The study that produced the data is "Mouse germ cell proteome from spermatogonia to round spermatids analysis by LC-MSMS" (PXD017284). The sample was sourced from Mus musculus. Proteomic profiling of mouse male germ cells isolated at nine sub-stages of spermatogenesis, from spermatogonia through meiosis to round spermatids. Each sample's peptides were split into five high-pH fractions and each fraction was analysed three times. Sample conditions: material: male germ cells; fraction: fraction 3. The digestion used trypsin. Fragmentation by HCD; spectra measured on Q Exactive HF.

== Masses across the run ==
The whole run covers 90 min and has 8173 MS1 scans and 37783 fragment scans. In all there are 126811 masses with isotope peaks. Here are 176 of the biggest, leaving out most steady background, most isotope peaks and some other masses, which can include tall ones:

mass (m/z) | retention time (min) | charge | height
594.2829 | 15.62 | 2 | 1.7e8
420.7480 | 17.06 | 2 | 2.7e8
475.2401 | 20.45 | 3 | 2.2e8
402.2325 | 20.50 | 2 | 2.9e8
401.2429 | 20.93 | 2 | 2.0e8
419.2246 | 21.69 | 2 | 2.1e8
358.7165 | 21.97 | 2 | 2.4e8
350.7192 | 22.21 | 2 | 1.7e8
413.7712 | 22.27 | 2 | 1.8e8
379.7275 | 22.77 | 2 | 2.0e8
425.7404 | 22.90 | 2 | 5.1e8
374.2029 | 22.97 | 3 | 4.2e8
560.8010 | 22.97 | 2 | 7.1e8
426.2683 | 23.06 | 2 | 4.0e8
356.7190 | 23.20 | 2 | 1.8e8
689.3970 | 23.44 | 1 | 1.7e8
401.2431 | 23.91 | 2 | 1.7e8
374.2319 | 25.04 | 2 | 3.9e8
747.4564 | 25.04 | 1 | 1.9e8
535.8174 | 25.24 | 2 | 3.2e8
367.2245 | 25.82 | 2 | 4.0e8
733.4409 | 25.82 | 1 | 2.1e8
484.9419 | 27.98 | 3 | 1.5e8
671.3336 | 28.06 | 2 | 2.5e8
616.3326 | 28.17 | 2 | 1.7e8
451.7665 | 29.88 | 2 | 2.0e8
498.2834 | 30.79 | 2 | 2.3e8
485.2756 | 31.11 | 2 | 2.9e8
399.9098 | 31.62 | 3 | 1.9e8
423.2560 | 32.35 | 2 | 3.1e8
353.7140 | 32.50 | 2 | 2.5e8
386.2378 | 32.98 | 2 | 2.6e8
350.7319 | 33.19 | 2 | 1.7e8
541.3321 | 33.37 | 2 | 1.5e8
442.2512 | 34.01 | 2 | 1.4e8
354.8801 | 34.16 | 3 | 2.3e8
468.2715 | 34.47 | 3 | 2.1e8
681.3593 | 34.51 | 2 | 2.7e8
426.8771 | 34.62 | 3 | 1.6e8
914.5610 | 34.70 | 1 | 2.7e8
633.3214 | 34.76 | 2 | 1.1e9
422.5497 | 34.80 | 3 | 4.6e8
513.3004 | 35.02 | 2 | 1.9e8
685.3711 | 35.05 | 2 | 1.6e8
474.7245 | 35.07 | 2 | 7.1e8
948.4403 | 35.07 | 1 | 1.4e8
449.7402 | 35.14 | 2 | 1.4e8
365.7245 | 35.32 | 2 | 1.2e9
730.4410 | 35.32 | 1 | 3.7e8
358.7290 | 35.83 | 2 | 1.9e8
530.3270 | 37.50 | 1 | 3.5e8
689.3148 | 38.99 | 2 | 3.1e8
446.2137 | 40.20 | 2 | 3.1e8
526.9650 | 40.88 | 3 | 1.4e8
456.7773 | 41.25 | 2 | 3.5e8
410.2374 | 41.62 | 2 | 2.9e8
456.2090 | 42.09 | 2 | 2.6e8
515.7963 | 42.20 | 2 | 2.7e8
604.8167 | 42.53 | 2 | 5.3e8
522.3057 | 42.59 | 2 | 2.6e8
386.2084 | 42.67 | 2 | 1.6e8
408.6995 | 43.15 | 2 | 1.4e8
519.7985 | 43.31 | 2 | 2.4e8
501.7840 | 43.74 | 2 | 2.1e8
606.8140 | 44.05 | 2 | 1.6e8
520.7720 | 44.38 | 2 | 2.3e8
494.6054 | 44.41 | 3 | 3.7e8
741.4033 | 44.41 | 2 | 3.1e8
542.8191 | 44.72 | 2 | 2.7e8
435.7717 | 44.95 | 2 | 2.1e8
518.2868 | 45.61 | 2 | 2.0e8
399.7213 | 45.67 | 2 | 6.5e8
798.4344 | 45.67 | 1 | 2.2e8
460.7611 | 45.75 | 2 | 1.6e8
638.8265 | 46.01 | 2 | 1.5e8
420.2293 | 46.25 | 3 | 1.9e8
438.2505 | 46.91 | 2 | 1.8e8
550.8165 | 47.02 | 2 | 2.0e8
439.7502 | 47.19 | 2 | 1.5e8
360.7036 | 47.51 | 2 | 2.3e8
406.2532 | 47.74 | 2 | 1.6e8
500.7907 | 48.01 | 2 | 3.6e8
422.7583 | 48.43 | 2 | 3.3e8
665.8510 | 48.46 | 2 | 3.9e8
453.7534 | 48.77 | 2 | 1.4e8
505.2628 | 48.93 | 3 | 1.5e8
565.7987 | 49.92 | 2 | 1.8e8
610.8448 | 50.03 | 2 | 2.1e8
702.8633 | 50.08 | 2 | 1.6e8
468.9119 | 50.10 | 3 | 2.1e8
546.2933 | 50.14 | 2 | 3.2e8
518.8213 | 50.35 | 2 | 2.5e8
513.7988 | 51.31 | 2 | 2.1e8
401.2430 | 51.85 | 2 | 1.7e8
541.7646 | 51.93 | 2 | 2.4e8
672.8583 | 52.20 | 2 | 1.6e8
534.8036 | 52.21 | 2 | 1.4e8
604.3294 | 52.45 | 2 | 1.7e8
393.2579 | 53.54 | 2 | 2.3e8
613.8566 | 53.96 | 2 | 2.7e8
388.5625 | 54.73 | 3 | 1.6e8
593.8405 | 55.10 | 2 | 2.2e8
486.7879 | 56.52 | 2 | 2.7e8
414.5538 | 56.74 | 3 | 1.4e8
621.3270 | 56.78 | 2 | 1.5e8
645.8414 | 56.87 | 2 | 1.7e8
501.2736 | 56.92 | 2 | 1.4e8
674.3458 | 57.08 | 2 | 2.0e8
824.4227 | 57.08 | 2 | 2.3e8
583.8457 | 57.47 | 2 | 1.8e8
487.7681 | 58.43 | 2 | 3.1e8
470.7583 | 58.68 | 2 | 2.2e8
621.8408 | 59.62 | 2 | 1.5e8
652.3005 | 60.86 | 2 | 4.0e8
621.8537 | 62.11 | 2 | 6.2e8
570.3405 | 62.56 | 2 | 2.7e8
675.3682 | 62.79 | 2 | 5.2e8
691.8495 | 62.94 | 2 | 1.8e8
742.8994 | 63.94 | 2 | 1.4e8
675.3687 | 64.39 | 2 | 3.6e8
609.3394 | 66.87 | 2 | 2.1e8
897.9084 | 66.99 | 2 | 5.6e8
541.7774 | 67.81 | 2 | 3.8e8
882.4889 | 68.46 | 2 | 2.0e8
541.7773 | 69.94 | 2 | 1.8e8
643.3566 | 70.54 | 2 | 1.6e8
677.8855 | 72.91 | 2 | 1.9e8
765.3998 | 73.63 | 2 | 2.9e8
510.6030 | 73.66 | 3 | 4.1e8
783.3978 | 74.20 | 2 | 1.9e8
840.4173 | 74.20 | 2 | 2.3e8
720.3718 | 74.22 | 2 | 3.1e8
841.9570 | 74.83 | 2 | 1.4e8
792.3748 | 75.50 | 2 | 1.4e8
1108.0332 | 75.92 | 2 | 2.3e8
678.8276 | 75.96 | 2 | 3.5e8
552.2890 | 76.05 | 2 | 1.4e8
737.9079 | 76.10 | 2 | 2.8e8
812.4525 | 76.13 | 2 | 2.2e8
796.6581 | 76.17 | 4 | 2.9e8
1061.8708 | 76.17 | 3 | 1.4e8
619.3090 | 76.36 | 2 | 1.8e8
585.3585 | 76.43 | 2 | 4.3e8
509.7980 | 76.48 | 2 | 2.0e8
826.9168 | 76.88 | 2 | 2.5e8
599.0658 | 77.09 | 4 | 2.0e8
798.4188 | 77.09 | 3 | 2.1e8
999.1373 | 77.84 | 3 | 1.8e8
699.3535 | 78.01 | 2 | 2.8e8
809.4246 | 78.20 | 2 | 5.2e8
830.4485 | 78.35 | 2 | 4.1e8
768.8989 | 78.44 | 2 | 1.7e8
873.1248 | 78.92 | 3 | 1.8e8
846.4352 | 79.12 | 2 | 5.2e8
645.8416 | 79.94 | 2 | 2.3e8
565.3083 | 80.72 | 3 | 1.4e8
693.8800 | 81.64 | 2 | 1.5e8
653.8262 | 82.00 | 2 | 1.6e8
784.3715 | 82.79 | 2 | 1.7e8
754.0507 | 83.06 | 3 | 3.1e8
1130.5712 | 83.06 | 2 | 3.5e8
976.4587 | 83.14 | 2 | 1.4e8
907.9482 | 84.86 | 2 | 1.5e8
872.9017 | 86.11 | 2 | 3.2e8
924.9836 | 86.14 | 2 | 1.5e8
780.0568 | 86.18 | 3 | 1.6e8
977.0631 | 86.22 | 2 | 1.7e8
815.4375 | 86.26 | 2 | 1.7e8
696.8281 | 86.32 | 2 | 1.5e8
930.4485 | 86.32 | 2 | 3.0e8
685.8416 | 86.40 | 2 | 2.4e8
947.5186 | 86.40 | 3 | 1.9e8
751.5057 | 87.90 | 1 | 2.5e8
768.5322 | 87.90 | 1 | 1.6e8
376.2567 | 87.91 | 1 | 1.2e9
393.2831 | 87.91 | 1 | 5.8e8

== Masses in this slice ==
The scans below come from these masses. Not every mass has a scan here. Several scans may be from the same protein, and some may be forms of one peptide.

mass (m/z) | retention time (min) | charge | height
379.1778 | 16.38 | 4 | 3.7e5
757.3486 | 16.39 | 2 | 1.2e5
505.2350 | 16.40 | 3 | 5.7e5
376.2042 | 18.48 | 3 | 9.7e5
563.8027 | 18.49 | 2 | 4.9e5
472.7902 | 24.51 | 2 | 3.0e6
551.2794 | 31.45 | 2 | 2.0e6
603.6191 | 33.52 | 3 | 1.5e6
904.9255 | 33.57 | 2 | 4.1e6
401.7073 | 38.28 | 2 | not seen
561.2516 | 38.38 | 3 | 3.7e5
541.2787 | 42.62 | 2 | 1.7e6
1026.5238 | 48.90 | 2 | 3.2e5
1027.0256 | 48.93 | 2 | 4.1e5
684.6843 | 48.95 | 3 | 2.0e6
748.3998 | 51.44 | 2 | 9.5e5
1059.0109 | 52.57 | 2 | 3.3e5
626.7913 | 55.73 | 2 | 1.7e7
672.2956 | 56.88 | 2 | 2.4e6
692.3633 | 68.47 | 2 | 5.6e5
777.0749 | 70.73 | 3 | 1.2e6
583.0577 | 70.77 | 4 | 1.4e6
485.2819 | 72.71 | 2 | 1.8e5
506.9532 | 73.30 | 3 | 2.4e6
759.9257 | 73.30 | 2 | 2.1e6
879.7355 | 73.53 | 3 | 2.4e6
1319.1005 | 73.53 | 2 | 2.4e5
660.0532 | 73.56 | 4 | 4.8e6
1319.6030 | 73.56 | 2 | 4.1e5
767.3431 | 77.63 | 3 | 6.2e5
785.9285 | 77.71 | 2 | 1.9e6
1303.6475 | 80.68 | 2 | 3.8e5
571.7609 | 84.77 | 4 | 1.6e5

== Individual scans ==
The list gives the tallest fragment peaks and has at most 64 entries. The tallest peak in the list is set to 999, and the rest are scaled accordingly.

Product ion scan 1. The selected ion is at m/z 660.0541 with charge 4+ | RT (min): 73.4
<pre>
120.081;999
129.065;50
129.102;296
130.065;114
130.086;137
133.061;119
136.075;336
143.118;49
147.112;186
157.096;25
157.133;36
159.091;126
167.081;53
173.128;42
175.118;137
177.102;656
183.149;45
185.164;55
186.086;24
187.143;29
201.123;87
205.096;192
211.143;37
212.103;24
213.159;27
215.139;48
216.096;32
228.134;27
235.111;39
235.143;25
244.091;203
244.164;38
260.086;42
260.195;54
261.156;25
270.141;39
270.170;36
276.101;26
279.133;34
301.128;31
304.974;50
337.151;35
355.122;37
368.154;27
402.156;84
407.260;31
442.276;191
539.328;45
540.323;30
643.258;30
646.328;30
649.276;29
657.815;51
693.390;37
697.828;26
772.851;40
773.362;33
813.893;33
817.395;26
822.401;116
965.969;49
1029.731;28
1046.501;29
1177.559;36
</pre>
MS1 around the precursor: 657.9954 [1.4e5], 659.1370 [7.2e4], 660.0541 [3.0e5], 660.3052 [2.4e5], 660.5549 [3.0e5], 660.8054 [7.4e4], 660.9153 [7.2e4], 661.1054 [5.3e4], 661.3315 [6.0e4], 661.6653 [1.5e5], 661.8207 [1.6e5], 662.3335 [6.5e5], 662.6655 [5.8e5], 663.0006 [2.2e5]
Ion assignments: 120.081: imm. F; 129.102: y1-H2O; 130.086: y1-NH3; 147.112: y1; 173.128: int. SL-CO; 177.102: a2; 185.164: int. LV-CO; 201.123: int. SL; 205.096: b2; 213.159: int. LV; 216.096: int. DQ-CO; 244.091: int. DQ; 260.195: y2; 368.154: int. TEH; 407.260: y3; 657.815: y11++; 693.390: y6; 772.851: y13++; 773.362: y20+++; 813.893: y14-NH3++; 822.401: y14++; 965.969: y17++; 1177.559: y10
Leading candidate: GFDQQMSSLVTEHMESHGTQFLK, probability 99%
From: Thioredoxin reductase 2, mitochondrial (Txnrd2, Q9JLT4)

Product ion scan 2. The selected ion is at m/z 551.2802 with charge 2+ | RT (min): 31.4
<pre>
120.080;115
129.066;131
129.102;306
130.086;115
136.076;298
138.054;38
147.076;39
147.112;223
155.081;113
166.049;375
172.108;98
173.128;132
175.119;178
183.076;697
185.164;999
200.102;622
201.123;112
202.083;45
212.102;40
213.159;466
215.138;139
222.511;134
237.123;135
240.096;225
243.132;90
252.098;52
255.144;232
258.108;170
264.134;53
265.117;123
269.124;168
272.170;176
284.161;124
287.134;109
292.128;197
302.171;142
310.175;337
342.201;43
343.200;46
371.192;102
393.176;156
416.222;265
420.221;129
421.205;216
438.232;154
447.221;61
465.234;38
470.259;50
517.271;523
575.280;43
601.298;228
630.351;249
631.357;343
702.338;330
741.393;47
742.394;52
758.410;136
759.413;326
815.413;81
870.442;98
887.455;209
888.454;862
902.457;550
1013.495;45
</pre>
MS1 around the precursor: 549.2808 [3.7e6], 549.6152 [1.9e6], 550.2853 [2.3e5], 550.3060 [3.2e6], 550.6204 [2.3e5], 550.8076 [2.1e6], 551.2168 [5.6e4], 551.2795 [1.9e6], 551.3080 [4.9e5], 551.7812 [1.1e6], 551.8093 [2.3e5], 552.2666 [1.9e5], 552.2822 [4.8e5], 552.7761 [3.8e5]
Ion assignments: 129.102: y1-H2O; 130.086: y1-NH3; 136.076: imm. Y; 147.112: y1; 172.108: a2; 183.076: b2-NH3; 200.102: b2; 269.124: b3-H2O; 284.161: int. SLT-H2O; 287.134: b3; 302.171: int. SLT; 310.175: y2; 393.176: int. TYQ; 420.221: y3-H2O; 421.205: y3-NH3; 438.232: y3; 465.234: int. SLTY; 601.298: y4; 702.338: y5; 902.457: y7; 1013.495: y8-NH3
Leading candidate: AQSLTYQYK, probability 99%
From: Elongator complex protein 6 (Elp6, Q8BK75)
Further peaks fit a co-eluting peptide: VIEQITGSPR [z=2] - 175.119: y1; 213.159: b2; 272.170: y2; 342.201: b3; 416.222: y4; 470.259: b4; 517.271: y5; 630.351: y6; 758.410: y7; 887.455: y8

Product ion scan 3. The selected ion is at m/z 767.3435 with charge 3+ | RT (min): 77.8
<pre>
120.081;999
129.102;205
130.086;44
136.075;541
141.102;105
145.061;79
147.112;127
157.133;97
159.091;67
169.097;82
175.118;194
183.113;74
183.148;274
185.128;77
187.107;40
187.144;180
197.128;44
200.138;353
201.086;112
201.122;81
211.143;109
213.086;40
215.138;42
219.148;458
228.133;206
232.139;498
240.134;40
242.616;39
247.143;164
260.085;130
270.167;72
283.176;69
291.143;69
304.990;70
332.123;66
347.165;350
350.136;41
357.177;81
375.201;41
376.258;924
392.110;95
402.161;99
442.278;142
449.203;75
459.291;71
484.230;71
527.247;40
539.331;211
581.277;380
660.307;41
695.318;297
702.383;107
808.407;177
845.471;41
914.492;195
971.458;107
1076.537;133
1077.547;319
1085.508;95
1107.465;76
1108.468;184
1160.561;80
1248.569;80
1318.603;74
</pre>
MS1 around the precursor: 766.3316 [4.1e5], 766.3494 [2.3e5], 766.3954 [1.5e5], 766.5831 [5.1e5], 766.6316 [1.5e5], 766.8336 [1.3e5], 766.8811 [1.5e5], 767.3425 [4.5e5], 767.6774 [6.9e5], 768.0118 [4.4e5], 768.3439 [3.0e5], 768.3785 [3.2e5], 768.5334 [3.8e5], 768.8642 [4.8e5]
Ion assignments: 120.081: imm. F; 136.075: imm. Y; 175.118: y1; 200.138: int. IN-CO; 219.148: a2; 228.133: int. IN; 232.139: y2; 242.616: y4++; 247.143: b2; 291.143: y5++; 332.123: int. FSD-H2O; 347.165: y3; 350.136: int. FSD; 392.110: int. M(ox)ED; 449.203: b4; 484.230: y4; 581.277: y5; 808.407: y7; 971.458: y8; 1085.508: y9; 1248.569: y10
Leading candidate: VFSDVM(ox)EDLYNYINPHN(deam)GR, probability 99%
From: Ribonucleoside-diphosphate reductase large subunit (Rrm1, P07742)

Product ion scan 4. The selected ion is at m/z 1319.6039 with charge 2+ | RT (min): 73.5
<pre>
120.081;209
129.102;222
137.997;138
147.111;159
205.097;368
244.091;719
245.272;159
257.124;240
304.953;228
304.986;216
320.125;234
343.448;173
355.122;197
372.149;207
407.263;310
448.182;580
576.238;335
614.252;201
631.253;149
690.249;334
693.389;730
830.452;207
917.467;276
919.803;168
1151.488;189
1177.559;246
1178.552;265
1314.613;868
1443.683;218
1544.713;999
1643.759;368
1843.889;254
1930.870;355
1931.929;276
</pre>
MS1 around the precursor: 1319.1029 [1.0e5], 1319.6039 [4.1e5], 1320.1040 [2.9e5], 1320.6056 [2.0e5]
Ion assignments: 120.081: imm. F; 129.102: y1-H2O; 147.111: y1; 205.097: b2; 244.091: int. DQ; 257.124: int. QQ; 320.125: b3; 372.149: int. DQQ; 407.263: y3; 448.182: b4; 576.238: b5; 690.249: b6-NH3; 693.389: y6; 830.452: y7; 917.467: y8; 1177.559: y10; 1178.552: y10 iso1; 1314.613: y11; 1443.683: y12; 1544.713: y13; 1643.759: y14; 1843.889: y16
Leading candidate: GFDQQMSSLVTEHMESHGTQFLK at M+1, probability 99%
From: Thioredoxin reductase 2, mitochondrial (Txnrd2, Q9JLT4)

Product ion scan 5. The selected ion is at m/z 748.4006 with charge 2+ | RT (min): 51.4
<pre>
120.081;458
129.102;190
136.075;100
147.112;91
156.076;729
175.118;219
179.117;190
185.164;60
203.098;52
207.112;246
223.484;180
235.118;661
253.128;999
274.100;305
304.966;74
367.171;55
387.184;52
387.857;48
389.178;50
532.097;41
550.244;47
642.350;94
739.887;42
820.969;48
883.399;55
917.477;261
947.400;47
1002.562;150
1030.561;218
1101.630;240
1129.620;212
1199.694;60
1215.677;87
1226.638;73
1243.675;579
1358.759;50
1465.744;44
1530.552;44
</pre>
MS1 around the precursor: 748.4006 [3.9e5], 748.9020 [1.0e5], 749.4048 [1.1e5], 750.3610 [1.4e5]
Ion assignments: 120.081: imm. F; 156.076: y1; 235.118: y2-H2O; 253.128: y2; 274.100: int. SGE; 367.171: y3; 387.184: int. LSGE; 642.350: b6; 739.887: p-NH3++; 917.477: b8; 1002.562: a9; 1030.561: b9; 1101.630: a10; 1129.620: b10; 1215.677: a11; 1226.638: b11-NH3; 1243.675: b11
Leading candidate: RVLSGEFQIVNPH, probability 99%
From: Ribonucleoside-diphosphate reductase large subunit (Rrm1, P07742)

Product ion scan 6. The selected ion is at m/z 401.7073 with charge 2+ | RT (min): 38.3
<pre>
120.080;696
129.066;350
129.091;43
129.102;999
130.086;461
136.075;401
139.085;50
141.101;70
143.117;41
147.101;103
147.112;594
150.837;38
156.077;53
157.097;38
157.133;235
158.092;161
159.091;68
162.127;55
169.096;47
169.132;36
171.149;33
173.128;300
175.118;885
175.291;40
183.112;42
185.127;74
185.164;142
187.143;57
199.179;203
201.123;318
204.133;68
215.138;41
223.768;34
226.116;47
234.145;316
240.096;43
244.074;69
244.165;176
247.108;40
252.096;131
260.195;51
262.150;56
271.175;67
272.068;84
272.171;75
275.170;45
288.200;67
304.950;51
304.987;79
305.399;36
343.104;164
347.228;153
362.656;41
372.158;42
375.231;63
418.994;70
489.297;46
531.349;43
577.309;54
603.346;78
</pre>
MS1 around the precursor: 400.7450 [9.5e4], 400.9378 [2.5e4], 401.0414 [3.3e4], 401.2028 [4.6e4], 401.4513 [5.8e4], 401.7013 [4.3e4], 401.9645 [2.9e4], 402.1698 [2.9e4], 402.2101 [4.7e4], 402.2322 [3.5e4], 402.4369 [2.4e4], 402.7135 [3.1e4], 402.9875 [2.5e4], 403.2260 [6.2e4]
Ion assignments: 129.102: y1-H2O; 130.086: y1-NH3; 147.112: y1; 234.145: y2; 244.074: a2; 272.068: b2; 343.104: b3; 347.228: y3; 531.349: y5
Leading candidate: (pyro)-QC(cam)ALISK, probability 98%
From: Ribonucleoside-diphosphate reductase large subunit (Rrm1, P07742)

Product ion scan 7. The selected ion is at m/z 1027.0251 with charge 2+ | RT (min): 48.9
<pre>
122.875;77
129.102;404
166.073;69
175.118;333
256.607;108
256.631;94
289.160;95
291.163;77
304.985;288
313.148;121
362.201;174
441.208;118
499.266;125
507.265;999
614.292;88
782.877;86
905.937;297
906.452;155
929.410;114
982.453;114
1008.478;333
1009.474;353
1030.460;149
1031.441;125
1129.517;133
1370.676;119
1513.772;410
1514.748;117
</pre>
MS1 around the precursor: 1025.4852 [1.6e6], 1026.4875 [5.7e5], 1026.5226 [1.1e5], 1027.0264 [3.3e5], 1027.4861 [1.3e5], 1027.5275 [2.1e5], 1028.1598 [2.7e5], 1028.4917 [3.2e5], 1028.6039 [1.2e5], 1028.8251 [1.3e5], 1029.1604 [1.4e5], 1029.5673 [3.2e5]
Ion assignments: 129.102: y1-H2O; 291.163: y3; 313.148: int. PTN; 362.201: y4; 441.208: int. PTNQ; 499.266: y5; 614.292: y6; 905.937: y16++; 929.410: y8; 1030.460: y9; 1129.517: y10; 1370.676: y12
Leading candidate: KLPTNQLQVTWEDHASGK at M+1, probability 99%
From: Thioredoxin reductase 2, mitochondrial (Txnrd2, Q9JLT4)

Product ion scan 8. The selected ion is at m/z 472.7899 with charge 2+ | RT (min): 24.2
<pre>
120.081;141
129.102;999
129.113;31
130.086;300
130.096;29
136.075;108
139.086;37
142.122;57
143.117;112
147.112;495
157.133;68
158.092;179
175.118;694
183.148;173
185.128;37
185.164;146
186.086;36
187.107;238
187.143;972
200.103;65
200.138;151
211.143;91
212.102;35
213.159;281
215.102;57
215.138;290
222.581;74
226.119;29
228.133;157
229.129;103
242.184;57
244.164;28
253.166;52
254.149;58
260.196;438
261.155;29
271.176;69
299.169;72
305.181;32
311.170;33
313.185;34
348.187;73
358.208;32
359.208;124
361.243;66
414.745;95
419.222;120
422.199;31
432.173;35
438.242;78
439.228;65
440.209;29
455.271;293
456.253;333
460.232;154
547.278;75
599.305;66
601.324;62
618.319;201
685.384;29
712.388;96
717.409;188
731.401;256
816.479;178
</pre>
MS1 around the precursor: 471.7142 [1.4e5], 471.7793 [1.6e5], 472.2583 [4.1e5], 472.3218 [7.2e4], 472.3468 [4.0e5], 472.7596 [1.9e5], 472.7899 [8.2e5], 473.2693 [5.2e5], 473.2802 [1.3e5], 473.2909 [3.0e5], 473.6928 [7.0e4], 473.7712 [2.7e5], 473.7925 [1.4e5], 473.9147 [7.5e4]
Ion assignments: 129.102: y1-H2O; 130.086: y1-NH3; 147.112: y1; 211.143: b2-NH3; 242.184: y2-H2O; 260.196: y2; 359.208: y6++; 361.243: y3; 685.384: b6; 717.409: y6; 816.479: y7
Leading candidate: KVENLTLK, probability 99%
From: Transcription initiation factor TFIID subunit 7-like (Taf7l, Q9D3R9)
Further peaks fit a co-eluting peptide: TLLAQANSK [z=2] - 215.138: b2; 348.187: y3; 419.222: y4; 547.278: y5; 618.319: y6; 731.401: y7

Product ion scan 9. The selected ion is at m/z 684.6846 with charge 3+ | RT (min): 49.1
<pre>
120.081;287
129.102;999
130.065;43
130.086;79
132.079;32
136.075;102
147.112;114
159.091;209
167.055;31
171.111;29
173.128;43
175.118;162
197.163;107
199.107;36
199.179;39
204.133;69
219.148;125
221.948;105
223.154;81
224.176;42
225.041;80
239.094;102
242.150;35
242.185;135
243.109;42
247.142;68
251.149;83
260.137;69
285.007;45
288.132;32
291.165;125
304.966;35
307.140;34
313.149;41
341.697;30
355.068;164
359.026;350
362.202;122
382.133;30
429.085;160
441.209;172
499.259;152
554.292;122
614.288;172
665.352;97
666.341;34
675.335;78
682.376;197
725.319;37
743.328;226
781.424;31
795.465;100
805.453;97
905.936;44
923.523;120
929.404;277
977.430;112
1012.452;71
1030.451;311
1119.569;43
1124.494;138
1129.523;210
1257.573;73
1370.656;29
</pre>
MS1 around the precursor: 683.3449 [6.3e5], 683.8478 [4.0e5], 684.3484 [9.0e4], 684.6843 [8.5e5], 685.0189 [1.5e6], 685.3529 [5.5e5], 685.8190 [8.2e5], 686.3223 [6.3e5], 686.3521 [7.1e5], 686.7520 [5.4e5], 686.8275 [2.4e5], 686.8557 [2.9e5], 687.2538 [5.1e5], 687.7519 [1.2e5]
Ion assignments: 129.102: y1-H2O; 130.086: y1-NH3; 147.112: y1; 159.091: imm. W; 171.111: int. PT-CO; 199.107: int. PT; 204.133: y2; 224.176: b2-H2O; 242.150: int. QL; 242.185: b2; 243.109: int. NQ; 260.137: int. TW-CO; 288.132: int. TW; 291.165: y3; 313.149: int. PTN; 341.697: b6++; 362.202: y4; 382.133: int. EDH; 441.209: int. PTNQ; 499.259: y5; 554.292: int. PTNQL; 614.288: y6; 665.352: b6-NH3; 682.376: b6; 725.319: y7-H2O; 743.328: y7; 795.465: b7; 905.936: y16++; 923.523: b8; 929.404: y8; 1012.452: y9-H2O; 1030.451: y9; 1129.523: y10; 1257.573: y11; 1370.656: y12
Leading candidate: KLPTNQLQVTWEDHASGK, probability 99%
From: Thioredoxin reductase 2, mitochondrial (Txnrd2, Q9JLT4)

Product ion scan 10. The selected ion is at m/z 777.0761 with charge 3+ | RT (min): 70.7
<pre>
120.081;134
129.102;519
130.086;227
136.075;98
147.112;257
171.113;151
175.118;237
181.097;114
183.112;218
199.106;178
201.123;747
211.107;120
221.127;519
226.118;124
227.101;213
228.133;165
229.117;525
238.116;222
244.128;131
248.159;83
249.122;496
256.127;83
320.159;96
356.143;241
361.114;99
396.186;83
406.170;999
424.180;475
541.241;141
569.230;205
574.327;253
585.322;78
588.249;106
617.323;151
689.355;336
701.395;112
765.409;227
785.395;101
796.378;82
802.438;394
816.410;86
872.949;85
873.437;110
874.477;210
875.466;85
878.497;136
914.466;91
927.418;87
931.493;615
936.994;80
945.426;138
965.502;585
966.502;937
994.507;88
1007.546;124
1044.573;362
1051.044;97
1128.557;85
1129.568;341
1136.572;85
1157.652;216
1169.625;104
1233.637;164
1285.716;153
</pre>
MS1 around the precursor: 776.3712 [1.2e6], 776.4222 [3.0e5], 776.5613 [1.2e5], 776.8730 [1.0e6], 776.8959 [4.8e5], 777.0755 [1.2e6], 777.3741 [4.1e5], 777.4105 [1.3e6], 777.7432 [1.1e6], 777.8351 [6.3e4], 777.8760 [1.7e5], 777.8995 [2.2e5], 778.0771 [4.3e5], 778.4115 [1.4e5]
Ion assignments: 120.081: imm. F; 129.102: y1-H2O; 130.086: y1-NH3; 147.112: y1; 201.123: a2; 211.107: b2-H2O; 229.117: b2; 361.114: int. NDM; 585.322: b5; 796.378: b7-H2O; 872.949: y15++; 874.477: y7; 914.466: y8-NH3; 927.418: b8-H2O; 931.493: y8; 936.994: y16++; 945.426: b8; 994.507: y17++; 1044.573: y9; 1051.044: y18++; 1157.652: y10; 1285.716: y11
Leading candidate: EVLDKNDMVQLLGPRPFTEK, probability 99%
From: Mitochondrial inner membrane m-AAA protease component AFG3L2 (Afg3l2, Q8JZQ2)
Further peaks fit a co-eluting peptide: TFAPEEISAM(ox)VLTK [z=2] - 248.159: y2; 249.122: b2; 320.159: b3; 765.409: y7; 878.497: y8; 1136.572: y10; 1233.637: y11

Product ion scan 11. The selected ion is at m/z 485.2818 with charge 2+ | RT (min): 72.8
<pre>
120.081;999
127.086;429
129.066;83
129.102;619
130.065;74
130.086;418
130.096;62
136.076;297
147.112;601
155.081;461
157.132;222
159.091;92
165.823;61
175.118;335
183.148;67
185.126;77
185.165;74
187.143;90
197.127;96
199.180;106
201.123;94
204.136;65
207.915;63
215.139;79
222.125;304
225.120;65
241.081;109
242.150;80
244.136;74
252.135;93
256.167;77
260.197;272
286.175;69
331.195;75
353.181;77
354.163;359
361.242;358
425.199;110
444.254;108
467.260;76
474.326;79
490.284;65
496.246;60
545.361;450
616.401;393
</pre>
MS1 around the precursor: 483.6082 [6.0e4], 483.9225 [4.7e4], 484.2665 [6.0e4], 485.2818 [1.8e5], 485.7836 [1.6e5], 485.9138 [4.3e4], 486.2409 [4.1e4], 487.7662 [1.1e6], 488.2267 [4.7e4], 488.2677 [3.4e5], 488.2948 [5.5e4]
Ion assignments: 129.102: y1-H2O; 130.086: y1-NH3; 147.112: y1; 241.081: b2; 256.167: int. LAA; 260.197: y2; 286.175: int. ALT; 354.163: b3; 361.242: y3; 425.199: b4; 474.326: y4; 496.246: b5; 545.361: y5; 616.401: y6
Leading candidate: (pyro)-QELAALTLK, probability 99%
From: SUN domain-containing protein 2 (Sun2, Q8BJS4)

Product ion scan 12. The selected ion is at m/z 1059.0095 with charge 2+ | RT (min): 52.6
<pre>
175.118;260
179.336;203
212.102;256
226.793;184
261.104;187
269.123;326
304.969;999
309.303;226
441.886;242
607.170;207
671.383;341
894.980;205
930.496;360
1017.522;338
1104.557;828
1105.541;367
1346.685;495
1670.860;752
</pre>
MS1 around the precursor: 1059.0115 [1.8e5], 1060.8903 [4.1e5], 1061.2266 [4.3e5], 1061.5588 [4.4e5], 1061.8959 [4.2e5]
Ion assignments: 175.118: y1; 212.102: int. PN; 269.123: b3-H2O; 671.383: y6; 930.496: y9; 1017.522: y10; 1104.557: y11; 1346.685: y13; 1670.860: y16
Leading candidate: GTQC(cam)PNLEISSATSPASLQR, probability 90%
From: GATA-type zinc finger protein 1 (Zglp1, Q1WG82)

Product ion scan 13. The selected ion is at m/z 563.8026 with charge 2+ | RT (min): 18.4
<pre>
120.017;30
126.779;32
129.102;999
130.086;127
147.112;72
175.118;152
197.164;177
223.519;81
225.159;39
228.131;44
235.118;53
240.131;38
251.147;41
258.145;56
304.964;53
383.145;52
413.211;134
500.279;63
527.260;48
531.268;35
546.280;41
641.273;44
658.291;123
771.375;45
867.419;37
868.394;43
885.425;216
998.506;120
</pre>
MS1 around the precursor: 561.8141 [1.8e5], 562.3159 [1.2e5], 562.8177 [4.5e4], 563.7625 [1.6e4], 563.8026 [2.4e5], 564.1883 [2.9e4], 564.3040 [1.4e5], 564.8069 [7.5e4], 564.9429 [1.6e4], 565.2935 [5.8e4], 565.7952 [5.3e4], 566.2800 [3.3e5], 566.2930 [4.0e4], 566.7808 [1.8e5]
Ion assignments: 129.102: y1-H2O; 130.086: y1-NH3; 147.112: y1; 225.159: b2-NH3; 258.145: y2-H2O; 413.211: y3; 527.260: y4; 641.273: y5-NH3; 658.291: y5; 771.375: y6; 867.419: y7-H2O; 868.394: y7-NH3; 885.425: y7; 998.506: y8
Leading candidate: KINIMNHEK, probability 99%
From: Ribosomal biogenesis factor (Rbis, Q0VG62)

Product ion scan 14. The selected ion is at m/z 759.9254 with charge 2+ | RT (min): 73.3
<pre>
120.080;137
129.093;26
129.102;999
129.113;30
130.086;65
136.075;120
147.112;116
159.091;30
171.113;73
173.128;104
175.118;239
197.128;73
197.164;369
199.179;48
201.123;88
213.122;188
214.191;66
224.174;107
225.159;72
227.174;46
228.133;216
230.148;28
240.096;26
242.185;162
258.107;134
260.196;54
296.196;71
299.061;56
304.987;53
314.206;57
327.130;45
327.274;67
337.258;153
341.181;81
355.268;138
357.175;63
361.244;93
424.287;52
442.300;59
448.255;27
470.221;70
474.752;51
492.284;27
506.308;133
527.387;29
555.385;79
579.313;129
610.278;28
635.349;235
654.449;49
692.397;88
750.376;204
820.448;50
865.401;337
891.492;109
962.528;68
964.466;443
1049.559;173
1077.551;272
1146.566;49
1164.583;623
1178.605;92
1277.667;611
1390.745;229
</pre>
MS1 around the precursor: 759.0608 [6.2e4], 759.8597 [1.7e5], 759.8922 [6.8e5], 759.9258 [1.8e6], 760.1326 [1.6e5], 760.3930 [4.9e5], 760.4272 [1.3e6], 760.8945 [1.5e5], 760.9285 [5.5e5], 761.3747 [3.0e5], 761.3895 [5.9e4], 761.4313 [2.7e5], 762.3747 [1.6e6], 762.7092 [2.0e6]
Ion assignments: 120.080: imm. F; 129.113: imm. R; 173.128: int. LS-CO; 175.118: y1; 199.179: int. LL-CO; 201.123: int. LS; 214.191: a2; 224.174: b2-H2O; 225.159: b2-NH3; 227.174: int. LL; 242.185: b2; 296.196: int. LLS-H2O; 314.206: int. LLS; 327.274: a3; 337.258: b3-H2O; 355.268: b3; 424.287: b4-H2O; 442.300: b4; 506.308: y4; 527.387: a5; 555.385: b5; 635.349: y5; 654.449: b6; 750.376: y6; 865.401: y7; 964.466: y8; 1077.551: y9; 1146.566: y10-H2O; 1164.583: y10; 1277.667: y11; 1390.745: y12
Leading candidate: KLLSLVDDEAFIR, probability 99%
From: Glycogen phosphorylase, brain form (Pygb, Q8CI94)

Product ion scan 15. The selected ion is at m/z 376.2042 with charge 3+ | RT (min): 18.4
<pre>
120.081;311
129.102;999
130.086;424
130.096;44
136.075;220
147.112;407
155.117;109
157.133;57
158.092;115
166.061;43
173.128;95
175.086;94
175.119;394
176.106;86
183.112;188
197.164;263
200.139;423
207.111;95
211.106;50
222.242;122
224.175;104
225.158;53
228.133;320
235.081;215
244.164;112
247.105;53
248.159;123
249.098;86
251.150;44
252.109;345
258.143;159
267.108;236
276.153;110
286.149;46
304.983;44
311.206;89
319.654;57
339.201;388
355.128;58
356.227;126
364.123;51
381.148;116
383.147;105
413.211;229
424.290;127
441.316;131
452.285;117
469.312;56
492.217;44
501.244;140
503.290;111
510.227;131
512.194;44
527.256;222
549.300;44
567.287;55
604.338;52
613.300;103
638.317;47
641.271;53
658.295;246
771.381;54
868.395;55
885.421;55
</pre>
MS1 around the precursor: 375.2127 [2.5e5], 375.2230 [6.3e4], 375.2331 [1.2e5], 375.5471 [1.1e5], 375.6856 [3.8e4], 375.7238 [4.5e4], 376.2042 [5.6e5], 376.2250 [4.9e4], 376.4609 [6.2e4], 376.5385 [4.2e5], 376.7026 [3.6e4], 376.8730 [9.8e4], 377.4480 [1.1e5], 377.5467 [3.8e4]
Same neutral mass as scan 13, in a different charge state and at about the same time. The peaks in common include that scan's y1, y3, y4, y5, y6 and y7.
Ion assignments: 129.102: y1-H2O; 130.086: y1-NH3; 147.112: y1; 207.111: y3++; 224.175: b2-H2O; 225.158: b2-NH3; 258.143: y2-H2O; 276.153: y2; 339.201: b3-NH3; 356.227: b3; 381.148: int. NHE; 383.147: int. MNH; 413.211: y3; 441.316: a4; 452.285: b4-NH3; 469.312: b4; 510.227: y4-NH3; 512.194: int. MNHE; 527.256: y4; 641.271: y5-NH3; 658.295: y5; 771.381: y6; 868.395: y7-NH3; 885.421: y7
Leading candidate: KINIMNHEK, probability 99%
From: Ribosomal biogenesis factor (Rbis, Q0VG62)

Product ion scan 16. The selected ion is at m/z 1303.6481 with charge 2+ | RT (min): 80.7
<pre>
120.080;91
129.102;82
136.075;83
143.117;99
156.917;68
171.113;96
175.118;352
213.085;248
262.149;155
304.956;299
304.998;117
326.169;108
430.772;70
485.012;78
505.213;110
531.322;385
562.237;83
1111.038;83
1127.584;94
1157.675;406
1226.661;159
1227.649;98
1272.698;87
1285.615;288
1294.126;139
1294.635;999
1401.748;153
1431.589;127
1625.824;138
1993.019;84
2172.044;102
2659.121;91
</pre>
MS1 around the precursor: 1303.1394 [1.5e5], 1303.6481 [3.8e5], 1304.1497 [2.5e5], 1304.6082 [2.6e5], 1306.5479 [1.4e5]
Ion assignments: 143.117: int. GL-CO; 171.113: int. GL; 175.118: y1; 262.149: y2; 505.213: b6-NH3; 531.322: y5; 562.237: b7-NH3; 1111.038: y22++; 1157.675: y11; 1272.698: y12; 1294.126: p-H2O++; 1294.635: p-NH3++; 1401.748: y13; 1431.589: b16-NH3; 1625.824: y15
Leading candidate: QGAAGHGGGSSLSHEDALSLLEGLVSR at M+1, probability 90%
From: SUN domain-containing protein 2 (Sun2, Q8BJS4)

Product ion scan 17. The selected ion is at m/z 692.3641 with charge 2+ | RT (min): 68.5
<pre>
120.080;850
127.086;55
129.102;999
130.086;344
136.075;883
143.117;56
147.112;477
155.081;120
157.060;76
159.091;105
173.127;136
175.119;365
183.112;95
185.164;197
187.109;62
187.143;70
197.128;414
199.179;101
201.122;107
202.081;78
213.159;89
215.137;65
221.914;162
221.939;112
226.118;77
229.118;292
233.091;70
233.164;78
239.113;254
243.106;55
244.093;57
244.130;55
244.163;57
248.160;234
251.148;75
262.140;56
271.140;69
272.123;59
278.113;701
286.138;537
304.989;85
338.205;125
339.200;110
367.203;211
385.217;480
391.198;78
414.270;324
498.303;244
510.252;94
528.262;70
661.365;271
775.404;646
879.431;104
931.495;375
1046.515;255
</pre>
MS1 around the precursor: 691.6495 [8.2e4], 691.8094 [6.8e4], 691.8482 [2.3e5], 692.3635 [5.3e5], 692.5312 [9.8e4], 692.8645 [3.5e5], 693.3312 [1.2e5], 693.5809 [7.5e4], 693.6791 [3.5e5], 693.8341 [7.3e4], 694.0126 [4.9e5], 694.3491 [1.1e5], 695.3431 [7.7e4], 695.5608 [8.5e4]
Ion assignments: 129.102: y1-H2O; 130.086: y1-NH3; 136.075: imm. Y; 147.112: y1; 197.128: a2; 201.122: int. LD-CO; 229.118: int. LD; 239.113: int. HT; 248.160: y2; 251.148: int. LH; 271.140: int. GVN; 272.123: int. DGV; 278.113: int. NY; 286.138: int. LDG; 338.205: b3; 367.203: y3-H2O; 385.217: y3; 391.198: int. NYL; 498.303: y4; 510.252: b5; 661.365: y5; 775.404: y6; 931.495: y8; 1046.515: y9
Leading candidate: (pyro)-QILDGVNYLHTK, probability 99%
From: Death-associated protein kinase 2 (Dapk2, Q8VDF3)

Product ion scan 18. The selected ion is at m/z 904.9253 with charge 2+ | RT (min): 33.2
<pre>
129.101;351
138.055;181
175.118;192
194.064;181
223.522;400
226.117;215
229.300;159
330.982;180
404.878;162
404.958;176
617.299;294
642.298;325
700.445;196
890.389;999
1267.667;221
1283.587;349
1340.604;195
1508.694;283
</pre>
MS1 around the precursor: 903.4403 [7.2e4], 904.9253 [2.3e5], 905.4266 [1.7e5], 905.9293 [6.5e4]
Ion assignments: 175.118: y1; 226.117: int. QP; 642.298: y11++; 890.389: y7; 1283.587: y11; 1340.604: y12; 1508.694: y14
Leading candidate: ATQPAGPPAQPC(cam)QLC(cam)GR, probability 90%
From: Zinc finger protein 428 (Znf428, Q8C1M2)

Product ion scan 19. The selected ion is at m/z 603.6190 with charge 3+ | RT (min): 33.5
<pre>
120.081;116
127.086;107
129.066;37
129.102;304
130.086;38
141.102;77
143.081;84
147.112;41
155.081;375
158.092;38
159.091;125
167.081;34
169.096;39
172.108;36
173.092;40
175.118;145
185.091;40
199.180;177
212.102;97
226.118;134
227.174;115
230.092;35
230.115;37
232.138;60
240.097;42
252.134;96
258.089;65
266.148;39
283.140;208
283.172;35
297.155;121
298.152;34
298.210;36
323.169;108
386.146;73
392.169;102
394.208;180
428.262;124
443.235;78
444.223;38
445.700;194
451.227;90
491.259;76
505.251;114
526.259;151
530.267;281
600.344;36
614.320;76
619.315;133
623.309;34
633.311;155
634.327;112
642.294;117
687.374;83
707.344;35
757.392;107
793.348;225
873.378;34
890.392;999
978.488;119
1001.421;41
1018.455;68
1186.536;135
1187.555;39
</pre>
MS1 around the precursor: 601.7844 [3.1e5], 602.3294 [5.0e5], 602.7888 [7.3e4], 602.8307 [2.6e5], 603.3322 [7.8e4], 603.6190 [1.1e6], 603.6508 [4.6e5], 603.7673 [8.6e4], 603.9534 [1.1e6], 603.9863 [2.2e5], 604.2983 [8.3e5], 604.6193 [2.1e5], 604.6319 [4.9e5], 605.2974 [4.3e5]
The same neutral mass as scan 18, at another charge and at about the same time. Recurring here: that scan's y1, y7 and y11++.
Ion assignments: 129.066: int. AG; 141.102: int. PA-CO; 155.081: b2-H2O; 158.092: y1-NH3; 169.096: int. PA; 173.092: b2; 175.118: y1; 226.118: int. QP; 232.138: y2; 252.134: int. GPP; 258.089: int. PC(cam); 266.148: int. PPA; 283.140: b3-H2O; 297.155: int. QPA; 323.169: int. PAGP; 386.146: int. QPC(cam); 392.169: y3; 394.208: int. PPAQ; 445.700: y7++; 451.227: b5-H2O; 491.259: int. PPAQP; 505.251: y4; 526.259: b6; 623.309: b7; 633.311: y5; 642.294: y11++; 793.348: y6; 890.392: y7; 1001.421: y8-NH3; 1018.455: y8; 1186.536: y10
Leading candidate: ATQPAGPPAQPC(cam)QLC(cam)GR, probability 99%
From: Zinc finger protein 428 (Znf428, Q8C1M2)

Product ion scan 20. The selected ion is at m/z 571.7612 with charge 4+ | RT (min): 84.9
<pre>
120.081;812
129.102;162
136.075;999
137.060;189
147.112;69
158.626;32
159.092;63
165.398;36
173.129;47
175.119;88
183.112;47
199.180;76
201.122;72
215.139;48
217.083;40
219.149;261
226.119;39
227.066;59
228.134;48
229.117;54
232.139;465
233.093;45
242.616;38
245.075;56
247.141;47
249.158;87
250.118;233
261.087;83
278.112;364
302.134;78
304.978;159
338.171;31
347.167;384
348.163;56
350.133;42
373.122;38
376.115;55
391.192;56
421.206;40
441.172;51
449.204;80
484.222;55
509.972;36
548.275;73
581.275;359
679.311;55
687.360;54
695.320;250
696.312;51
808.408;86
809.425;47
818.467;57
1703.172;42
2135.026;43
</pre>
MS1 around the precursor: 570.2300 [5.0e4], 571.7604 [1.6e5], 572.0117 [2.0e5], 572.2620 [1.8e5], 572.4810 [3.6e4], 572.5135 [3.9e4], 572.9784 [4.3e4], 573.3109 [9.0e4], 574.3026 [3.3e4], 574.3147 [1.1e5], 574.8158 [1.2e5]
Against scan 3, this peptide measures about 15.99 Da lighter. Recurring here: that scan's b4, y1, y2, y3, y4, y4++, y5 and y7.
Ion assignments: 120.081: imm. F; 136.075: imm. Y; 175.119: y1; 201.122: int. DL-CO; 217.083: int. ED-CO; 219.149: a2; 227.066: int. ED-H2O; 228.134: int. IN; 229.117: int. DL; 232.139: y2; 242.616: y4++; 245.075: int. ED; 247.141: b2; 250.118: int. YN-CO; 278.112: int. YN; 302.134: int. SDV; 347.167: y3; 348.163: y6++; 350.133: int. FSD; 376.115: int. MED; 421.206: a4; 441.172: int. YNY; 449.204: b4; 484.222: y4; 548.275: b5; 581.275: y5; 679.311: b6; 695.320: y6; 808.408: y7
Leading candidate: VFSDVMEDLYNYINPHN(deam)GR, probability 99%
From: Ribonucleoside-diphosphate reductase large subunit (Rrm1, P07742)

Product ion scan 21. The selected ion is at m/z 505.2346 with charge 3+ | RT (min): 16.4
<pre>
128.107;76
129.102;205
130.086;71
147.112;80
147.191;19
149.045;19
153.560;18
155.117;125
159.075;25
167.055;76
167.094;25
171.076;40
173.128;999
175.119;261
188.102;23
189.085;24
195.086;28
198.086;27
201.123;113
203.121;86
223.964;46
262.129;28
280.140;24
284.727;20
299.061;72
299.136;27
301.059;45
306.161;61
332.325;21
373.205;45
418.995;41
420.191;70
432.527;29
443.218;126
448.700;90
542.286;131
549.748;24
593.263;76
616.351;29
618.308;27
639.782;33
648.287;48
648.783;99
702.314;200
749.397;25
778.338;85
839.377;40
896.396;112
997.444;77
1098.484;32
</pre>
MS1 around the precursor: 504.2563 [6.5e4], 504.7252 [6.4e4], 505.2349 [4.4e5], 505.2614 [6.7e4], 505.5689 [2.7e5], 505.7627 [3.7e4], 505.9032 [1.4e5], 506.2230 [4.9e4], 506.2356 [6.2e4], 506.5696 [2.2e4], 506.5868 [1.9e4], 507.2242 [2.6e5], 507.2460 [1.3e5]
Ion assignments: 159.075: int. TG; 167.094: int. GH-CO; 171.076: int. ST-H2O; 173.128: a2; 175.119: y1; 189.085: int. ST; 195.086: int. GH; 201.123: b2; 306.161: y2; 420.191: y6++; 443.218: y3; 448.700: y7++; 542.286: y4; 549.748: y9++; 593.263: y10++; 618.308: b6; 648.287: y11-H2O++; 648.783: y11-NH3++; 702.314: y5; 839.377: y6; 896.396: y7; 997.444: y8; 1098.484: y9
Leading candidate: TVQSTTGHC(cam)VHMR, probability 99%
From: Heterogeneous nuclear ribonucleoprotein F (Hnrnpf, Q9Z2X1)

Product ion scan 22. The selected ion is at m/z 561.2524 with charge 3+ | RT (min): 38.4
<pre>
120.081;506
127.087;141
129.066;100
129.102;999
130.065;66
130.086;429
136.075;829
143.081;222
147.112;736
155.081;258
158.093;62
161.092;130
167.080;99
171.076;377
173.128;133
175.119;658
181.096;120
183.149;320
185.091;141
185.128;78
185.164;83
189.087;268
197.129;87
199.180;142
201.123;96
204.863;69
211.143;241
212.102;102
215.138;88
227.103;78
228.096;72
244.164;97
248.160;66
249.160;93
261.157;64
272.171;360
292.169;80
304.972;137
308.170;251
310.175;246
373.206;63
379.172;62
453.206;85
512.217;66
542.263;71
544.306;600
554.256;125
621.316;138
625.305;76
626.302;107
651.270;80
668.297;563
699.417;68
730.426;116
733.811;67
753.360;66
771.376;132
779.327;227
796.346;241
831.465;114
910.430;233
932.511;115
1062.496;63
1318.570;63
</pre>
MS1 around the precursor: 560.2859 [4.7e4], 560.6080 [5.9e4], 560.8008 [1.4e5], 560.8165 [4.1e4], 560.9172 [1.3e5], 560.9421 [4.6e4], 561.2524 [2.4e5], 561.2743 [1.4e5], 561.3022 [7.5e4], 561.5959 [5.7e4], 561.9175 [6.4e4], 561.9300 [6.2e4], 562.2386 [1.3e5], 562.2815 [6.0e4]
Ion assignments: no assignments
Leading candidate: none found

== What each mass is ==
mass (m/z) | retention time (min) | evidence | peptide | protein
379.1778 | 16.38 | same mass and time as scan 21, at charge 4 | TVQSTTGHC(cam)VHMR | Hnrnpf
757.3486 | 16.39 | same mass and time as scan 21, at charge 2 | TVQSTTGHC(cam)VHMR | Hnrnpf
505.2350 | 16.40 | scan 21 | TVQSTTGHC(cam)VHMR | Hnrnpf
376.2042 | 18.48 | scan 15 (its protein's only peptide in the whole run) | KINIMNHEK | Rbis (rests on one peptide)
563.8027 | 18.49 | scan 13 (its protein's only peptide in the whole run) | KINIMNHEK | Rbis (rests on one peptide)
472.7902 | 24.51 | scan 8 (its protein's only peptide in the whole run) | KVENLTLK | Taf7l (rests on one peptide)
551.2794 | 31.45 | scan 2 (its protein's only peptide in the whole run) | AQSLTYQYK | Elp6 (rests on one peptide)
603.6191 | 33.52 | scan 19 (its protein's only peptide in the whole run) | ATQPAGPPAQPC(cam)QLC(cam)GR | Znf428 (rests on one peptide)
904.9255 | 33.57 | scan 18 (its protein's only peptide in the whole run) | ATQPAGPPAQPC(cam)QLC(cam)GR | Znf428 (rests on one peptide)
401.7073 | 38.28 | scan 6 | (pyro)-QC(cam)ALISK | Rrm1
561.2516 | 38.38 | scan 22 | unlabelled | -
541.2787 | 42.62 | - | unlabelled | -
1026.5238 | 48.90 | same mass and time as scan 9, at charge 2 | KLPTNQLQVTWEDHASGK | Txnrd2
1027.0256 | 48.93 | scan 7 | KLPTNQLQVTWEDHASGK at M+1 | Txnrd2
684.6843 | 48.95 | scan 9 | KLPTNQLQVTWEDHASGK | Txnrd2
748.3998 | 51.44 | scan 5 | RVLSGEFQIVNPH | Rrm1
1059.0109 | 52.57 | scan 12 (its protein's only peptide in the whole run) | GTQC(cam)PNLEISSATSPASLQR | Zglp1 (rests on one peptide)
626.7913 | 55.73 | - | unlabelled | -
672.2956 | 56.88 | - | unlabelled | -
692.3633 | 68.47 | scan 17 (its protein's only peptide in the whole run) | (pyro)-QILDGVNYLHTK | Dapk2 (rests on one peptide)
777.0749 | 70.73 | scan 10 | EVLDKNDMVQLLGPRPFTEK | Afg3l2
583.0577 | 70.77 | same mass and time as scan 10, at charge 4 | EVLDKNDMVQLLGPRPFTEK | Afg3l2
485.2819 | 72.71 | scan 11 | (pyro)-QELAALTLK | Sun2
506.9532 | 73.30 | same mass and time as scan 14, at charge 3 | KLLSLVDDEAFIR | Pygb
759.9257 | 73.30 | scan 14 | KLLSLVDDEAFIR | Pygb
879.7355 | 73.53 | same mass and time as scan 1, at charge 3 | GFDQQMSSLVTEHMESHGTQFLK | Txnrd2
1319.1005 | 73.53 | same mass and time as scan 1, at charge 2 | GFDQQMSSLVTEHMESHGTQFLK | Txnrd2
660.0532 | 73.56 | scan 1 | GFDQQMSSLVTEHMESHGTQFLK | Txnrd2
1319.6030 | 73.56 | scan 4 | GFDQQMSSLVTEHMESHGTQFLK at M+1 | Txnrd2
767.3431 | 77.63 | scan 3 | VFSDVM(ox)EDLYNYINPHN(deam)GR | Rrm1
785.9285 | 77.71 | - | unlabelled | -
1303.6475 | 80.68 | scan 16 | QGAAGHGGGSSLSHEDALSLLEGLVSR at M+1 | Sun2
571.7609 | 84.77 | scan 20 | VFSDVMEDLYNYINPHN(deam)GR | Rrm1

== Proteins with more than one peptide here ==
- Scans 1, 4, 7 and 9: 2 peptides of Thioredoxin reductase 2, mitochondrial (Txnrd2, Q9JLT4). These scans cover residues 255-277 and 286-303 of its 524 residues.
- Scans 3, 5, 6 and 20: 3 peptides of Ribonucleoside-diphosphate reductase large subunit (Rrm1, P07742). These scans cover residues 93-111, 237-243 and 628-640 of its 792 residues.
- Scans 11 and 16: 2 peptides of SUN domain-containing protein 2 (Sun2, Q8BJS4). These scans cover residues 326-352 and 437-445 of its 731 residues.